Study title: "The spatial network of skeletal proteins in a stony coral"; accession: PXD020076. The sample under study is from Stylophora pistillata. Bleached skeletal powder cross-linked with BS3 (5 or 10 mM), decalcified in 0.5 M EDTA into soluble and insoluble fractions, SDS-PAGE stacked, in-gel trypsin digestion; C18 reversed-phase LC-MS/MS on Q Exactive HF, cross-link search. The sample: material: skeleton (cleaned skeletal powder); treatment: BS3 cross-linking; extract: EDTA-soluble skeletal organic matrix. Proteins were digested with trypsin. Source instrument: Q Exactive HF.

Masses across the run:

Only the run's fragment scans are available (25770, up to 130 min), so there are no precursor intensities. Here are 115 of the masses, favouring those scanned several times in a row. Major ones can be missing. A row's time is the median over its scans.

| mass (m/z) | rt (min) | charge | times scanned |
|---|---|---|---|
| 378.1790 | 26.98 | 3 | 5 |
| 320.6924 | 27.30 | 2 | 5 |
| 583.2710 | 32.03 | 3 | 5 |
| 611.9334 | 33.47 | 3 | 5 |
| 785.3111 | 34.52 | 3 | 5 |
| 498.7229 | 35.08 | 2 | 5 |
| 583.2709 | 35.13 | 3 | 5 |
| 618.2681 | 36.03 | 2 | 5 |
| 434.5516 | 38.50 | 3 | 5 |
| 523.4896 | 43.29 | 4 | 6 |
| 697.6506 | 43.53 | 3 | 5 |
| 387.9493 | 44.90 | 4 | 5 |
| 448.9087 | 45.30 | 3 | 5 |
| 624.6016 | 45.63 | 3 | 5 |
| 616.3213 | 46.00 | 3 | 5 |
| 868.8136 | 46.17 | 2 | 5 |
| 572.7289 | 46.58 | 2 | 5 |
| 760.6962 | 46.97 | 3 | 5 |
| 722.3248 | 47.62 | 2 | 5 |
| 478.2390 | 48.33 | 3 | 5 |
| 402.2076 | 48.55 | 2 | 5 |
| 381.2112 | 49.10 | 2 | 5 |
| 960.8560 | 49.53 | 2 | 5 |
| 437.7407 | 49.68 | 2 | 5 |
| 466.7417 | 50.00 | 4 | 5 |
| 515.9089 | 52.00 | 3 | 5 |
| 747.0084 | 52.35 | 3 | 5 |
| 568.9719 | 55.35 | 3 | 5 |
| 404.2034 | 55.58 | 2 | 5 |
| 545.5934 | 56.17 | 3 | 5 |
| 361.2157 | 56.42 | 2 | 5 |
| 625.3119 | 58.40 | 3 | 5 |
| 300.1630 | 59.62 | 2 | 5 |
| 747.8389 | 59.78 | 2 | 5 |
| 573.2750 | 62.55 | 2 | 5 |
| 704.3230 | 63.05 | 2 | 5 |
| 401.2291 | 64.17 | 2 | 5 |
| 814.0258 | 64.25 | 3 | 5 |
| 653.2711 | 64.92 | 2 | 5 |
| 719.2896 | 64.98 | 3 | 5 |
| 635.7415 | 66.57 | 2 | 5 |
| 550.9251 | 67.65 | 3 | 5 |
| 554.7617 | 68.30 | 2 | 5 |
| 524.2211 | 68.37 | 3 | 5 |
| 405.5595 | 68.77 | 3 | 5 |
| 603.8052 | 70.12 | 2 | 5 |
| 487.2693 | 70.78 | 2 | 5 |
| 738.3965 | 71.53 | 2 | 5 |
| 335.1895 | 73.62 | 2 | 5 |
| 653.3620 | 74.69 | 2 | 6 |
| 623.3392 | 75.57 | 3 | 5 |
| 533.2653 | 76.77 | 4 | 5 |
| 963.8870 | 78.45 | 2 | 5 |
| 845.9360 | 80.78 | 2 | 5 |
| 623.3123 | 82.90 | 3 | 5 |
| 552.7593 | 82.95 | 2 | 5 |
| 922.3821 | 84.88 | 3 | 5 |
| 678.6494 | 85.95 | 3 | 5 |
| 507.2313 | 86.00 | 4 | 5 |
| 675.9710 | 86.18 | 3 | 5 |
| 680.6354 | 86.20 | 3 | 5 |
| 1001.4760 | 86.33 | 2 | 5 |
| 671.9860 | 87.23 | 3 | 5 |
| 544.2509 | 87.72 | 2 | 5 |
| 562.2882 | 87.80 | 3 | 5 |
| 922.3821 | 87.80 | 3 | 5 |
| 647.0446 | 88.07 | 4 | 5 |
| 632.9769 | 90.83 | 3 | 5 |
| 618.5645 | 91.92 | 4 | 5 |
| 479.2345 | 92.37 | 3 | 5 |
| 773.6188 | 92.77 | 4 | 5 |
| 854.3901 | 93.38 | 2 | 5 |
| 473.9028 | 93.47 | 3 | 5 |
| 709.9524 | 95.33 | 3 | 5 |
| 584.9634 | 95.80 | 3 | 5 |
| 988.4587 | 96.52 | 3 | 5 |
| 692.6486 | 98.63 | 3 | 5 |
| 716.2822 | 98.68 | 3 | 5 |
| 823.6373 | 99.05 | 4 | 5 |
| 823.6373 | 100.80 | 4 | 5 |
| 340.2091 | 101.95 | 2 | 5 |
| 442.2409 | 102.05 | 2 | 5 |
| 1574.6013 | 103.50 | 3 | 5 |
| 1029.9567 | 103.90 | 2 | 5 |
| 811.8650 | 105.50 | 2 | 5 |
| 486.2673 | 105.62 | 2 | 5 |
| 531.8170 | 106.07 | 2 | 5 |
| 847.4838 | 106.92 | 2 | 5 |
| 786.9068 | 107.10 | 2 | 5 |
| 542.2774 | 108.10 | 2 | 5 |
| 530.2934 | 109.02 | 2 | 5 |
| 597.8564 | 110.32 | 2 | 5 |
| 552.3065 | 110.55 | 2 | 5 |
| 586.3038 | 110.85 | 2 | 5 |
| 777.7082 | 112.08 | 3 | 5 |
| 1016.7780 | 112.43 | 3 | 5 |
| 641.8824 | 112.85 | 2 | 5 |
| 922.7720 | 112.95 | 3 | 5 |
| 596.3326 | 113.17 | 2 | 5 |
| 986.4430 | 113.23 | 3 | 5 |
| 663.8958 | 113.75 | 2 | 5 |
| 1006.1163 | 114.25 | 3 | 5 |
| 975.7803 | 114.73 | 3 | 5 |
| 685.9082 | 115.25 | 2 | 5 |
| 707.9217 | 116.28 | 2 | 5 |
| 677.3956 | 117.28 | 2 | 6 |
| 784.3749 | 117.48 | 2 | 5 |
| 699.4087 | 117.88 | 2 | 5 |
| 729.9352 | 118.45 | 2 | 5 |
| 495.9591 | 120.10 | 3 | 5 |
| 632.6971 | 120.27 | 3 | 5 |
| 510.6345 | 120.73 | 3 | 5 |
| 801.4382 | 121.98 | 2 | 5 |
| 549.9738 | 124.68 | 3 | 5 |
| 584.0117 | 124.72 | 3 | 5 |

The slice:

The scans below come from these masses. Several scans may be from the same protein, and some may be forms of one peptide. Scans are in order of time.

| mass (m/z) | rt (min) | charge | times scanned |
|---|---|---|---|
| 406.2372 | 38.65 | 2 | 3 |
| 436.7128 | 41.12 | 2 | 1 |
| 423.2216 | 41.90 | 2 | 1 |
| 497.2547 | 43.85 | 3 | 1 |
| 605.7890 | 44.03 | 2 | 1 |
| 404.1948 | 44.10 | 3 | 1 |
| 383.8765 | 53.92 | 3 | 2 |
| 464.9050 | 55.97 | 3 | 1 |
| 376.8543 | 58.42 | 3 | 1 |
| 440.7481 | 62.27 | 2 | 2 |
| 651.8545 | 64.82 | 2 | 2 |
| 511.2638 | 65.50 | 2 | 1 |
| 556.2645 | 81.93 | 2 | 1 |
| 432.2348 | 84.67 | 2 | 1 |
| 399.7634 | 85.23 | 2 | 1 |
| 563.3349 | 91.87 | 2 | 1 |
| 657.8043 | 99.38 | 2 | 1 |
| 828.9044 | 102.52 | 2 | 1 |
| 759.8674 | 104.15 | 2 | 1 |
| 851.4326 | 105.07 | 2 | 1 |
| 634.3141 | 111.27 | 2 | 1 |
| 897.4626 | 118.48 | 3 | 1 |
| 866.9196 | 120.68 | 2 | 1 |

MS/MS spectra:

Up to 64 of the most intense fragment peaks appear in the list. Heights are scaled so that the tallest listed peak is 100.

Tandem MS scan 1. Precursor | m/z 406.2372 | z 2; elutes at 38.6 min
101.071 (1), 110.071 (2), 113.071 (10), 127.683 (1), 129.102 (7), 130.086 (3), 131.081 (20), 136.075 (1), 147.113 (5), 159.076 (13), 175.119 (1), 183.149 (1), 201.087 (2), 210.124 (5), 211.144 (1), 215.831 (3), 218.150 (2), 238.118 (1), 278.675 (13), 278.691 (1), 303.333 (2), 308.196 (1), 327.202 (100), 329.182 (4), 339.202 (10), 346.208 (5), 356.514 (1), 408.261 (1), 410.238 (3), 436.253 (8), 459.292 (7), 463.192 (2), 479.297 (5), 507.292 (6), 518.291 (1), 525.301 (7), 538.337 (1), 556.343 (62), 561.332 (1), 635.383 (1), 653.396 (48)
Peptide call: GTPPLQAK [99%]
Source protein: Protocadherin Fat 4 (FAT4, A0A2B4T2G2)
What each peak is:
y_1 147.113
y_2 218.150
y_3 346.208
y_4 459.292
y_5 556.343
y_5^2 278.675
y_6 653.396
y_6^2 327.202
b_2 159.076
y_1-H2O 129.102
y_1-NH3 130.086
y_3-NH3 329.182
b_3-H2O 238.118
a_2 131.081
PL-CO internal 183.149
PL internal 211.144
PPL internal 308.196
PLQ internal 339.202
PLQA internal 410.238
PPLQ internal 436.253
PPLQA internal 507.292
Q immonium 101.071

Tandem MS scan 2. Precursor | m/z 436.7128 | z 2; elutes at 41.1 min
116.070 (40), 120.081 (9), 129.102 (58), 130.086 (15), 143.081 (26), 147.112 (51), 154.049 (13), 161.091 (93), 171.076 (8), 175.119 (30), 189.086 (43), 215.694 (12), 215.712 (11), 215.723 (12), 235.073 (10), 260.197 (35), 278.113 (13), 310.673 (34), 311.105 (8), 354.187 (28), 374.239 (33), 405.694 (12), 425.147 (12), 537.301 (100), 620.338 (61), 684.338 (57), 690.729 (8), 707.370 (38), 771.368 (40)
Peptide call: TSM[Oxidation]YNLK [99%]
Source protein: Protocadherin Fat 4 (FAT4, A0A2B4T2G2)
What each peak is:
y_1 147.112
y_2 260.197
y_3 374.239
y_4 537.301
y_5 684.338
y_6 771.368
b_2 189.086
y_1-H2O 129.102
y_1-NH3 130.086
y_5-CH4SO 620.338
y_6-CH4SO 707.370
b_2-H2O 171.076
a_2 161.091
SM[Oxidation] internal 235.073
YN internal 278.113
M[Oxidation]Y internal 311.105
M[Oxidation]YN internal 425.147

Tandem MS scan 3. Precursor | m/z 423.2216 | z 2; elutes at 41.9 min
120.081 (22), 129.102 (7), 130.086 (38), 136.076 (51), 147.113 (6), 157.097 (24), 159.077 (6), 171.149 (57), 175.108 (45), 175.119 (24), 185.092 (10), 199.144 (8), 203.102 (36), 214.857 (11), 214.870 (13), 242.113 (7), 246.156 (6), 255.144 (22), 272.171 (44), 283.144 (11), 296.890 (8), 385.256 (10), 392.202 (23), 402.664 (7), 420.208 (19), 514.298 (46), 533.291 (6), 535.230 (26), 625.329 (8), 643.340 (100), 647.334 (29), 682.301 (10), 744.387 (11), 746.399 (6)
Peptide call: TTEQ[Deamidated]IPR [99%]
Source protein: Protocadherin Fat 4 (FAT4, A0A2B4T2G2)
What each peak is:
y_1 175.119
y_2 272.171
y_3 385.256
y_4 514.298
y_5 643.340
y_6 744.387
b_2 203.102
y_2-NH3 255.144
y_5-H2O 625.329
b_2-H2O 185.092
a_2 175.108

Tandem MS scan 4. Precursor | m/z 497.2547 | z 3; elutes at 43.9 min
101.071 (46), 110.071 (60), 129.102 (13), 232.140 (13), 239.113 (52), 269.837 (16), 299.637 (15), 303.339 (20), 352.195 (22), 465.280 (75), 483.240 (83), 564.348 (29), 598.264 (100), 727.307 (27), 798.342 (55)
Peptide call: HTLIVQAEDGGHGR [99%]
Source protein: Protocadherin Fat 4 (FAT4, A0A2B4T2G2)
What each peak is:
y_2 232.140
y_5 483.240
y_6 598.264
y_6^2 299.637
y_7 727.307
y_8 798.342
b_2 239.113
b_3 352.195
b_4 465.280
b_5 564.348
Q immonium 101.071
H immonium 110.071

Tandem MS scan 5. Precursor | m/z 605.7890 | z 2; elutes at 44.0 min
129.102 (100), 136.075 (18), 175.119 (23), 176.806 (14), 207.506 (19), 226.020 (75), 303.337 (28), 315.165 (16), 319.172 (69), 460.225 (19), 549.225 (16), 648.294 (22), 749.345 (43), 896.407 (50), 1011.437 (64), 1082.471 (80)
Peptide call: KAN[Deamidated]FTVDDSGR [99%]
Source protein: Protocadherin Fat 4 (FAT4, A0A2B4T2G2)
What each peak is:
y_1 175.119
y_3 319.172
y_5 549.225
y_6 648.294
y_7 749.345
y_8 896.407
y_9 1011.437
y_10 1082.471
b_3 315.165

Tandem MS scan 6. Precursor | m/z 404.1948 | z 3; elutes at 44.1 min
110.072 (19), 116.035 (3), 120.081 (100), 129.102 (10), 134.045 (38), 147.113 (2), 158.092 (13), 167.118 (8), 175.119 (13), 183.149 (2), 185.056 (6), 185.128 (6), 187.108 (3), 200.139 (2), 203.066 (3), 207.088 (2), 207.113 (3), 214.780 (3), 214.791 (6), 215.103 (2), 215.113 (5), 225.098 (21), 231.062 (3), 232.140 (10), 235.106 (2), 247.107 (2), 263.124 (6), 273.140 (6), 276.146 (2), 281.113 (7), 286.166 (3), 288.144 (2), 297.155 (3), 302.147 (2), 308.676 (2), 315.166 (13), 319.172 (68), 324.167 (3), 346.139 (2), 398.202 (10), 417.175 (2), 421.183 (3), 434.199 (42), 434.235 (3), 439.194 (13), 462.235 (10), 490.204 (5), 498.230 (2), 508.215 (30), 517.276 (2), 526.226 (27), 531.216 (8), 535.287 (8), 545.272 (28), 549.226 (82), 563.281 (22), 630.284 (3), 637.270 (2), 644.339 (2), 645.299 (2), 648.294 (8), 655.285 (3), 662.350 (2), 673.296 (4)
Same neutral mass as scan 5, in a different charge state and at about the same time. Shared peaks include that scan's b_3, y_1, y_3, y_5 and y_6.
Peptide call: KAN[Deamidated]FTVDDSGR [99%]
Source protein: Protocadherin Fat 4 (FAT4, A0A2B4T2G2)
What each peak is:
y_1 175.119
y_2 232.140
y_3 319.172
y_4 434.199
y_5 549.226
y_6 648.294
b_2 200.139
b_3 315.166
b_4 462.235
b_5 563.281
b_6 662.350
y_1-NH3 158.092
y_2-NH3 215.113
y_3-NH3 302.147
y_4-NH3 417.175
y_5-H2O 531.216
y_6-H2O 630.284
b_3-H2O 297.155
b_5-H2O 545.272
b_5-H2O^2 273.140
b_6-H2O 644.339
a_5 535.287
DS-H2O internal 185.056
VD-CO internal 187.108
DS internal 203.066
VD internal 215.103
DD internal 231.062
F immonium 120.081

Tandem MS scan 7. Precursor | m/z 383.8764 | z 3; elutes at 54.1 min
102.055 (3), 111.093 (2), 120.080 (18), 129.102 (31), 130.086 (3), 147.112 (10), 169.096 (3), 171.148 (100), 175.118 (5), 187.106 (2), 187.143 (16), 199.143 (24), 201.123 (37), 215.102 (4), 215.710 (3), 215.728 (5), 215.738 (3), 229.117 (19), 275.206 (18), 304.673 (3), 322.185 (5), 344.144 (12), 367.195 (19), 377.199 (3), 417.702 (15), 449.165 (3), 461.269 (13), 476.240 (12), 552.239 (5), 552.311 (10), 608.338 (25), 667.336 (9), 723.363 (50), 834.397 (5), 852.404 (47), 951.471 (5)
Peptide call: VVVEDFGEKK [99%]
Source protein: Protocadherin Fat 4 (FAT4, A0A2B4T2G2)
What each peak is:
y_1 147.112
y_2 275.206
y_4 461.269
y_5 608.338
y_5^2 304.673
y_6 723.363
y_7 852.404
y_8 951.471
y_8^2 476.240
b_2 199.143
y_1-H2O 129.102
y_1-NH3 130.086
y_7-H2O 834.397
y_7-H2O^2 417.702
a_2 171.148
VE-CO internal 201.123
VE internal 229.117
VED internal 344.144
EDFG internal 449.165
E immonium 102.055
F immonium 120.080

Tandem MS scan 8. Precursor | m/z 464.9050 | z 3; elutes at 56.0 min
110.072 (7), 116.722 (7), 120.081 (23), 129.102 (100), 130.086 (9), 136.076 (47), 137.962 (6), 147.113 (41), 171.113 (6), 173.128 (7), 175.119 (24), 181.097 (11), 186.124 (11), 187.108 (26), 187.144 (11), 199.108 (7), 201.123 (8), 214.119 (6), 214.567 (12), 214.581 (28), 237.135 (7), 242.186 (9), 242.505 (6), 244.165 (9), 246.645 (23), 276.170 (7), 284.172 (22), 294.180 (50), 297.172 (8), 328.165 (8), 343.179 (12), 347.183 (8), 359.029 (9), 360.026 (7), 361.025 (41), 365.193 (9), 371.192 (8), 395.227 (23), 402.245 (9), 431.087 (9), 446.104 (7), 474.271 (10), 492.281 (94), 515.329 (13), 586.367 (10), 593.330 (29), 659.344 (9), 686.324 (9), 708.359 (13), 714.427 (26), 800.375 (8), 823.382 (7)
Peptide call: LKDVNDDTPTFK [99%]
Source protein: Protocadherin Fat 4 (FAT4, A0A2B4T2G2)
What each peak is:
y_1 147.113
y_2 294.180
y_3 395.227
y_4 492.281
y_4^2 246.645
y_5 593.330
y_5^2 297.172
y_6 708.359
y_7 823.382
b_2 242.186
b_6^2 343.179
b_7 800.375
y_1-H2O 129.102
y_1-NH3 130.086
y_2-H2O 276.170
y_4-H2O 474.271
F immonium 120.081

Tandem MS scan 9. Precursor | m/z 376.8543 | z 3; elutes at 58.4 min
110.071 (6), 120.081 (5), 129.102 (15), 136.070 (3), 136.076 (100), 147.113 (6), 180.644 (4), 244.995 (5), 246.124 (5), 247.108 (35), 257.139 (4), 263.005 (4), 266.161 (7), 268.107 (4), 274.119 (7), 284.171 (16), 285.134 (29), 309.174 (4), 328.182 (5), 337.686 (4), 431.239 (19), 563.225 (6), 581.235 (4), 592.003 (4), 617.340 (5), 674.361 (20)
Peptide call: QYYGSVFHK [99%]
Source protein: Protocadherin Fat 4 (FAT4, A0A2B4T2G2)
What each peak is:
y_1 147.113
y_2 284.171
y_3 431.239
y_5 617.340
y_5^2 309.174
y_6 674.361
y_6^2 337.686
y_1-H2O 129.102
y_2-H2O 266.161
b_2-H2O 274.119
b_5-H2O 581.235
FH-CO internal 257.139
FH internal 285.134
H immonium 110.071
F immonium 120.081
Y immonium 136.076

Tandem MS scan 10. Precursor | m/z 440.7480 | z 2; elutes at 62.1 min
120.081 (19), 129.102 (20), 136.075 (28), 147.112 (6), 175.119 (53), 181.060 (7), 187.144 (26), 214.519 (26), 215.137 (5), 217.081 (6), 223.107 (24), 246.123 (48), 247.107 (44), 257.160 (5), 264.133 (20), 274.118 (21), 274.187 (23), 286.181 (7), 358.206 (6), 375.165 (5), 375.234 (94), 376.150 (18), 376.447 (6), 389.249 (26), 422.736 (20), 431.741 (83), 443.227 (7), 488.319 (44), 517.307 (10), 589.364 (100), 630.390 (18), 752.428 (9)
Peptide call: QYTLTVR [99%]
Source protein: Protocadherin Fat 4 (FAT4, A0A2B4T2G2)
What each peak is:
y_1 175.119
y_2 274.187
y_3 375.234
y_4 488.319
y_5 589.364
y_6 752.428
y_2-NH3 257.160
y_3-NH3 358.206
y_5-H2O^2 286.181
b_2-H2O 274.118
b_3-H2O 375.165
b_3-NH3 376.150
a_2 264.133
p-H2O^2 431.741
TL-CO internal 187.144
TL internal 215.137
Y immonium 136.075

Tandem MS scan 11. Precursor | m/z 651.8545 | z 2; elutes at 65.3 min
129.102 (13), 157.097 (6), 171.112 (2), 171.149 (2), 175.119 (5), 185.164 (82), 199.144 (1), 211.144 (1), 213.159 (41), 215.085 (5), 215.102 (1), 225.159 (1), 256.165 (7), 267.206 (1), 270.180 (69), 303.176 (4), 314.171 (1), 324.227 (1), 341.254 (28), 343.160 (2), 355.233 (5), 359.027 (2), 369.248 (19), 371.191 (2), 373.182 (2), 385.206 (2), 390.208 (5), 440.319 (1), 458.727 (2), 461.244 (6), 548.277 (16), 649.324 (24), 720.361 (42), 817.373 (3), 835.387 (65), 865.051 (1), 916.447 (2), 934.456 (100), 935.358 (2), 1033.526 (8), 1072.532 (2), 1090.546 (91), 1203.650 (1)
Peptide call: VIGVVN[Deamidated]ATSASGAR [99%]
Source protein: Protocadherin Fat 4 (FAT4, A0A2B4T2G2)
What each peak is:
y_1 175.119
y_3 303.176
y_4 390.208
y_5 461.244
y_6 548.277
y_7 649.324
y_8 720.361
y_9 835.387
y_10 934.456
y_11 1033.526
y_12 1090.546
b_2 213.159
b_3 270.180
b_4 369.248
y_4-NH3 373.182
y_9-H2O 817.373
y_10-H2O 916.447
y_10-H2O^2 458.727
y_12-H2O 1072.532
a_2 185.164
a_4 341.254
GV-CO internal 129.102
GV internal 157.097
IG internal 171.112
VV-CO internal 171.149
VV internal 199.144
VN[Deamidated] internal 215.102
GVV internal 256.165
VVN[Deamidated] internal 314.171
GVVN[Deamidated] internal 371.191
VVN[Deamidated]A internal 385.206

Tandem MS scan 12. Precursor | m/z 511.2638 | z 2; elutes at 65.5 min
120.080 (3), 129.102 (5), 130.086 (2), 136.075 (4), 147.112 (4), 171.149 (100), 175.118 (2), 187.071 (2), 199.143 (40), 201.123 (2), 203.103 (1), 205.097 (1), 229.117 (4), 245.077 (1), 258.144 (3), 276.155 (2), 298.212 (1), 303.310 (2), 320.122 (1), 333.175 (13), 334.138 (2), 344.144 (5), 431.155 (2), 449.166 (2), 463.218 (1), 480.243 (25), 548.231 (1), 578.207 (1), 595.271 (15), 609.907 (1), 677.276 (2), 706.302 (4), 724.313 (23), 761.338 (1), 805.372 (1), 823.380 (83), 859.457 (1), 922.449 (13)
Against scan 7, the neutral mass is about 128.09 Da lighter. Shared peaks include scan 7's b_2 and y_1. Shifted by that mass: scan 7's y_4 to 333.175 (y_3 here), y_5 to 480.243 (y_4 here), y_6 to 595.271 (y_5 here), y_7 to 724.313 (y_6 here), y_8 to 823.380 (y_7 here).
Peptide call: VVVEDFGEK [99%]
Source protein: Protocadherin Fat 4 (FAT4, A0A2B4T2G2)
What each peak is:
y_1 147.112
y_2 276.155
y_3 333.175
y_4 480.243
y_5 595.271
y_6 724.313
y_7 823.380
y_8 922.449
b_2 199.143
b_3 298.212
y_1-H2O 129.102
y_1-NH3 130.086
y_2-H2O 258.144
y_4-NH3 463.218
y_6-H2O 706.302
y_7-H2O 805.372
a_2 171.149
GE internal 187.071
VE-CO internal 201.123
FG internal 205.097
VE internal 229.117
ED internal 245.077
DFG internal 320.122
FGE internal 334.138
VED internal 344.144
EDFG internal 449.166
F immonium 120.080

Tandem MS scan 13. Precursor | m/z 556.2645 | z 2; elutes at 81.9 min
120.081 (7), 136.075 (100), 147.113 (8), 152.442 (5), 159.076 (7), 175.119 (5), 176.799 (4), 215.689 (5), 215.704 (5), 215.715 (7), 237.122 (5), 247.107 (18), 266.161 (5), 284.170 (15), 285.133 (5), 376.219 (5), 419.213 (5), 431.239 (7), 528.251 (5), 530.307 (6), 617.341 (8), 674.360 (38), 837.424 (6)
Relative to scan 9, this peptide measures about 17.03 Da lighter. The peaks in common include that scan's y_1, y_2, y_3, y_5 and y_6.
Peptide call: [Gln->pyro-Glu]-QYYGSVFHK [99%]
Source protein: Protocadherin Fat 4 (FAT4, A0A2B4T2G2)
What each peak is:
y_1 147.113
y_2 284.170
y_3 431.239
y_4 530.307
y_5 617.341
y_6 674.360
y_7 837.424
y_7^2 419.213
y_2-H2O 266.161
a_2 247.107
FH internal 285.133
F immonium 120.081
Y immonium 136.075

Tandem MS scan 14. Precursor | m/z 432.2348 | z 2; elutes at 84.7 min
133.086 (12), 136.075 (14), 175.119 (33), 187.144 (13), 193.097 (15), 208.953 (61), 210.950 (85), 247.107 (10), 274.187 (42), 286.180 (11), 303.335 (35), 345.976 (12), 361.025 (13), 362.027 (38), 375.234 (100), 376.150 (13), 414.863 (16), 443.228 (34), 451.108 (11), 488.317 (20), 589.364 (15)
Relative to scan 10, this peptide measures about 17.03 Da lighter. The peaks in common include scan 10's y_1, y_2, y_3, y_4 and y_5.
Peptide call: [Gln->pyro-Glu]-QYTLTVR [99%]
Source protein: Protocadherin Fat 4 (FAT4, A0A2B4T2G2)
What each peak is:
y_1 175.119
y_2 274.187
y_3 375.234
y_4 488.317
y_5 589.364
b_3 376.150
y_5-H2O^2 286.180
a_2 247.107
Y immonium 136.075

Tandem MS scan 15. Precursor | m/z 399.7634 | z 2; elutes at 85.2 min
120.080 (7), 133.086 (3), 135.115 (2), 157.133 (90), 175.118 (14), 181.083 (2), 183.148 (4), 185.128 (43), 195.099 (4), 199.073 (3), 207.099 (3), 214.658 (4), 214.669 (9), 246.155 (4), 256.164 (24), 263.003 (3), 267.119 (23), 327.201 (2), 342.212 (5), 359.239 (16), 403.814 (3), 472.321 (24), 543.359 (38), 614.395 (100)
Peptide call: ALAAILAR [95%]
Source protein: Protocadherin Fat 4 (FAT4, A0A2B4T2G2)
What each peak is:
y_1 175.118
y_2 246.155
y_3 359.239
y_4 472.321
y_5 543.359
y_6 614.395
b_2 185.128
b_3 256.164
b_4 327.201
y_3-NH3 342.212
a_2 157.133

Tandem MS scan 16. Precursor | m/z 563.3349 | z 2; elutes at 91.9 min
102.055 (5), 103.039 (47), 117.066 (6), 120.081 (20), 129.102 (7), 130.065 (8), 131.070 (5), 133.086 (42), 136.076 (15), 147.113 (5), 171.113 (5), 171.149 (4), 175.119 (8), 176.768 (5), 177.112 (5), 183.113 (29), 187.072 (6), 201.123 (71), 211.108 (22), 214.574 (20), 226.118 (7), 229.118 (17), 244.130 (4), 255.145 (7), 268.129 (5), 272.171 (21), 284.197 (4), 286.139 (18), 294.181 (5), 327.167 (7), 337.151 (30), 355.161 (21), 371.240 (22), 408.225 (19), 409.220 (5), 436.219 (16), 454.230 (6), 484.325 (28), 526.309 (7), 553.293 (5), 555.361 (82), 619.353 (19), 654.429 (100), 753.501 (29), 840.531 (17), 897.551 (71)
Peptide call: EVGSVVAIVPR [99%]
Source protein: Protocadherin Fat 4 (FAT4, A0A2B4T2G2)
What each peak is:
y_1 175.119
y_2 272.171
y_3 371.240
y_4 484.325
y_5 555.361
y_6 654.429
y_7 753.501
y_8 840.531
y_9 897.551
b_2 229.118
b_3 286.139
y_2-NH3 255.145
b_2-H2O 211.108
b_3-H2O 268.129
b_4-H2O 355.161
b_5-H2O 454.230
b_6-H2O 553.293
a_1 102.055
a_2 201.123
VA internal 171.113
VGS-H2O internal 226.118
VGS internal 244.130
VAI internal 284.197

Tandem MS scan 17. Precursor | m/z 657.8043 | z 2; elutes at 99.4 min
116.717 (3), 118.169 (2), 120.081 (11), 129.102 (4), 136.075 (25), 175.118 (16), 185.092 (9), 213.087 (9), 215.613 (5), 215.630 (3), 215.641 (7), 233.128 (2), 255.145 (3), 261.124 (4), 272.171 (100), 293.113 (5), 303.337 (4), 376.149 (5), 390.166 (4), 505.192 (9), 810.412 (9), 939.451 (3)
Peptide call: DPYEFYIDPR [99%]
Source protein: Protocadherin Fat 4 (FAT4, A0A2B4T2G2)
What each peak is:
y_1 175.118
y_2 272.171
y_6 810.412
y_7 939.451
b_2 213.087
b_3 376.149
b_4 505.192
y_2-NH3 255.145
a_2 185.092
PY-CO internal 233.128
PY internal 261.124
YE internal 293.113
PYE internal 390.166
F immonium 120.081
Y immonium 136.075

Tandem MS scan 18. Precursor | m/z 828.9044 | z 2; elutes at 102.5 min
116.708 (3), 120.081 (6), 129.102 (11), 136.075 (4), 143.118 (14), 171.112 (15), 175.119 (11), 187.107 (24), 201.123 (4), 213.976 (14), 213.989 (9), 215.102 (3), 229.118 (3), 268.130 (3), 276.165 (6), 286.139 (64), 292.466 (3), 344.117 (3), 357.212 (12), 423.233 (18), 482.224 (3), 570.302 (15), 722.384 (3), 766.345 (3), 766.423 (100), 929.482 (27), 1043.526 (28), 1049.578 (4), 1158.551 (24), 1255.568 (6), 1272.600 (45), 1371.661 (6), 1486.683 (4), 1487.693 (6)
Peptide call: VADVNDNYPVFFTR [99%]
Source protein: Protocadherin Fat 4 (FAT4, A0A2B4T2G2)
What each peak is:
y_1 175.119
y_2 276.165
y_3 423.233
y_4 570.302
y_6 766.423
y_7 929.482
y_8 1043.526
y_9 1158.551
y_10 1272.600
y_11 1371.661
y_12 1486.683
b_2 171.112
b_3 286.139
y_10-NH3 1255.568
b_3-H2O 268.130
b_5-NH3 482.224
a_2 143.118
DV-CO internal 187.107
DV internal 215.102
NDN internal 344.117
F immonium 120.081
Y immonium 136.075
y_12+i 1487.693

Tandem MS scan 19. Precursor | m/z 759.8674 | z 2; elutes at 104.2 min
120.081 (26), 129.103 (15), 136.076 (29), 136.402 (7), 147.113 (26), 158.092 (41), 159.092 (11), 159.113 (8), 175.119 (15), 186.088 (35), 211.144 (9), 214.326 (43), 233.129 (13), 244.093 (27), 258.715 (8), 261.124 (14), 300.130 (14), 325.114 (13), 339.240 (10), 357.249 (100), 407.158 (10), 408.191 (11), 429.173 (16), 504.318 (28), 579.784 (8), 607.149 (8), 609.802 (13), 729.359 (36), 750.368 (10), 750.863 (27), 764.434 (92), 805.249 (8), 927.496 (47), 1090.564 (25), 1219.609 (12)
Peptide call: NANEYYP[Oxidation]FFPLK [75%]
Source protein: Protocadherin Fat 4 (FAT4, A0A2B4T2G2), if the peptide is right
What each peak is:
y_1 147.113
y_3 357.249
y_4 504.318
y_6 764.434
y_7 927.496
y_8 1090.564
y_9 1219.609
b_2 186.088
b_3 300.130
b_4 429.173
y_1-H2O 129.103
y_3-H2O 339.240
a_2 158.092
p-H2O^2 750.863
PL internal 211.144
P[Oxidation]F-CO internal 233.129
NE internal 244.093
P[Oxidation]F internal 261.124
NEY internal 407.158
P[Oxidation]FF internal 408.191
F immonium 120.081
Y immonium 136.076

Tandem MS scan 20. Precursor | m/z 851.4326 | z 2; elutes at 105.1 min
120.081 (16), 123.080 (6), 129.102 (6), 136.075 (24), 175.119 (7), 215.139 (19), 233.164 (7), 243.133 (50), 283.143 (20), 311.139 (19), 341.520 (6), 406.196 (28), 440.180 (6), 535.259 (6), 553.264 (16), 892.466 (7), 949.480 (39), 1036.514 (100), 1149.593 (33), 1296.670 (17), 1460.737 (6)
Peptide call: LEYFISGGGQSQLFR [99%]
Source protein: Protocadherin Fat 4 (FAT4, A0A2B4T2G2)
What each peak is:
y_1 175.119
y_8 892.466
y_9 949.480
y_10 1036.514
y_11 1149.593
y_12 1296.670
b_2 243.133
b_3 406.196
b_4 553.264
b_4-H2O 535.259
a_2 215.139
YF-CO internal 283.143
YF internal 311.139
EYF internal 440.180
F immonium 120.081
Y immonium 136.075

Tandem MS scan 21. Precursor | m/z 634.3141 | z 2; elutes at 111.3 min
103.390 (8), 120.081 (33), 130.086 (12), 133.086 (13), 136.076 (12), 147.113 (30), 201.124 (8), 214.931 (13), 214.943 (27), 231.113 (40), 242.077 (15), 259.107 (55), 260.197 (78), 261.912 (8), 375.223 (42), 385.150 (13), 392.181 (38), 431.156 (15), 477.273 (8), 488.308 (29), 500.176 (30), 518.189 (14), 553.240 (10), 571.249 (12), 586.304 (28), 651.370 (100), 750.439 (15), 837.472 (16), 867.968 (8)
Peptide call: [Gln->pyro-Glu]-QFGDSVYLDIK [99%]
Source protein: Protocadherin Fat 4 (FAT4, A0A2B4T2G2)
What each peak is:
y_1 147.113
y_2 260.197
y_3 375.223
y_4 488.308
y_5 651.370
y_6 750.439
y_7 837.472
b_2 259.107
b_4 431.156
b_5 518.189
y_1-NH3 130.086
b_5-H2O 500.176
a_2 231.113
YLD internal 392.181
F immonium 120.081
Y immonium 136.076

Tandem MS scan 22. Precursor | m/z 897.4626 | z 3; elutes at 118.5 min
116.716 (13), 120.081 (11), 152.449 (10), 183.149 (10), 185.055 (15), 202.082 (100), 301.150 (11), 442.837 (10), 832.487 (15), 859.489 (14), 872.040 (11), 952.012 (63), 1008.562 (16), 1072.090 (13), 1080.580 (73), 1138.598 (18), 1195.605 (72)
Peptide call: SNVNN[Deamidated]GSIGEIYTLLQLDRETVPR selected as M+1 [55%]
Source protein: Protocadherin Fat 4 (FAT4, A0A2B4T2G2), if the peptide is right
What each peak is:
y_16^2 952.012
y_17^2 1008.562
y_19^2 1080.580
b_2 202.082
b_3 301.150
y_19-NH3^2 1072.090
b_2-NH3 185.055

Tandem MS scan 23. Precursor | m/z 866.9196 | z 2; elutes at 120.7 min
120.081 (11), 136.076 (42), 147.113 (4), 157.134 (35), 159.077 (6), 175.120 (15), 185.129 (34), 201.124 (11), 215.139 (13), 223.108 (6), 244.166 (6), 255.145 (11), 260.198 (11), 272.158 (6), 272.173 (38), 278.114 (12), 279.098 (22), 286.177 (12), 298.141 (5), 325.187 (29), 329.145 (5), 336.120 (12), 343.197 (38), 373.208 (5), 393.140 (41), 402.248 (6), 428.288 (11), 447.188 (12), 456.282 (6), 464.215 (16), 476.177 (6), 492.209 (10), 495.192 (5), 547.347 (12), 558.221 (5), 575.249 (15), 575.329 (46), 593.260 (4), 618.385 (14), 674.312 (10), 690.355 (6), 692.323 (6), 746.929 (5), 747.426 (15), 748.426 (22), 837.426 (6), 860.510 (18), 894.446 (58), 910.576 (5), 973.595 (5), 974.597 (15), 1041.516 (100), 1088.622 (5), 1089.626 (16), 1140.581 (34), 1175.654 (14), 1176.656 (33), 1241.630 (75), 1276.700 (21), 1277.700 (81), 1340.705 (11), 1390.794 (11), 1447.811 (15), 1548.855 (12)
Peptide call: GGYN[Deamidated]VTVFGFDFGVPR [95%]
Source protein: Protocadherin Fat 4 (FAT4, A0A2B4T2G2)
What each peak is:
y_1 175.120
y_2 272.173
y_5 575.329
y_6 690.355
y_7 837.426
y_8 894.446
y_9 1041.516
y_10 1140.581
y_11 1241.630
y_12 1340.705
b_3 278.114
b_4 393.140
b_5 492.209
b_6 593.260
b_7 692.323
y_2-NH3 255.145
b_6-H2O 575.249
b_7-H2O 674.312
a_5 464.215
VT internal 201.124
YN[Deamidated] internal 279.098
GYN[Deamidated] internal 336.120
F immonium 120.081
Y immonium 136.076

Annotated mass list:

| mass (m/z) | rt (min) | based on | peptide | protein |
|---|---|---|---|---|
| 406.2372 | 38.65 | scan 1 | GTPPLQAK | FAT4 |
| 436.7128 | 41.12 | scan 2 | TSM[Oxidation]YNLK | FAT4 |
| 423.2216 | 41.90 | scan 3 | TTEQ[Deamidated]IPR | FAT4 |
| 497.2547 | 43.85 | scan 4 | HTLIVQAEDGGHGR | FAT4 |
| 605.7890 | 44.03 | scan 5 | KAN[Deamidated]FTVDDSGR | FAT4 |
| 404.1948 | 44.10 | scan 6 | KAN[Deamidated]FTVDDSGR | FAT4 |
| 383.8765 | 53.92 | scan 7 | VVVEDFGEKK | FAT4 |
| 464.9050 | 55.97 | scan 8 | LKDVNDDTPTFK | FAT4 |
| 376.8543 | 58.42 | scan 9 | QYYGSVFHK | FAT4 |
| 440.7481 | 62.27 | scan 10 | QYTLTVR | FAT4 |
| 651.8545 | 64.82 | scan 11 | VIGVVN[Deamidated]ATSASGAR | FAT4 |
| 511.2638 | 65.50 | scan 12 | VVVEDFGEK | FAT4 |
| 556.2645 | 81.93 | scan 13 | [Gln->pyro-Glu]-QYYGSVFHK | FAT4 |
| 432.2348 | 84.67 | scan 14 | [Gln->pyro-Glu]-QYTLTVR | FAT4 |
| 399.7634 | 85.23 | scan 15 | ALAAILAR | FAT4 |
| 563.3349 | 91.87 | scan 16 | EVGSVVAIVPR | FAT4 |
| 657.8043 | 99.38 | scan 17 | DPYEFYIDPR | FAT4 |
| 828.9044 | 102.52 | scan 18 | VADVNDNYPVFFTR | FAT4 |
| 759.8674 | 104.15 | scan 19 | NANEYYP[Oxidation]FFPLK (uncertain) | FAT4, if the peptide is right |
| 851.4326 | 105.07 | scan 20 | LEYFISGGGQSQLFR | FAT4 |
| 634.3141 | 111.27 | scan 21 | [Gln->pyro-Glu]-QFGDSVYLDIK | FAT4 |
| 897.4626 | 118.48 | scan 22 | SNVNN[Deamidated]GSIGEIYTLLQLDRETVPR selected as M+1 (uncertain) | FAT4, if the peptide is right |
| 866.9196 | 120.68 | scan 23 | GGYN[Deamidated]VTVFGFDFGVPR | FAT4 |

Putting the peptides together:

- Scans 1, 2, 3, 4, 5, 6, 7, 8, 9, 10, 11, 12, 13, 14, 15, 16, 17, 18, 20, 21 and 23: 18 peptides of Protocadherin Fat 4 (FAT4, A0A2B4T2G2). These scans cover residues 1724-1734, 1748-1758, 1872-1898, 1924-1937, 1970-1976, 1979-1985, 2084-2093, 2132-2139, 2179-2185, 2284-2297, 2313-2335, 2523-2534, 2611-2618, 2670-2684 and 2996-3005 of its 4500 residues. Scans 19 and 22 may belong here too.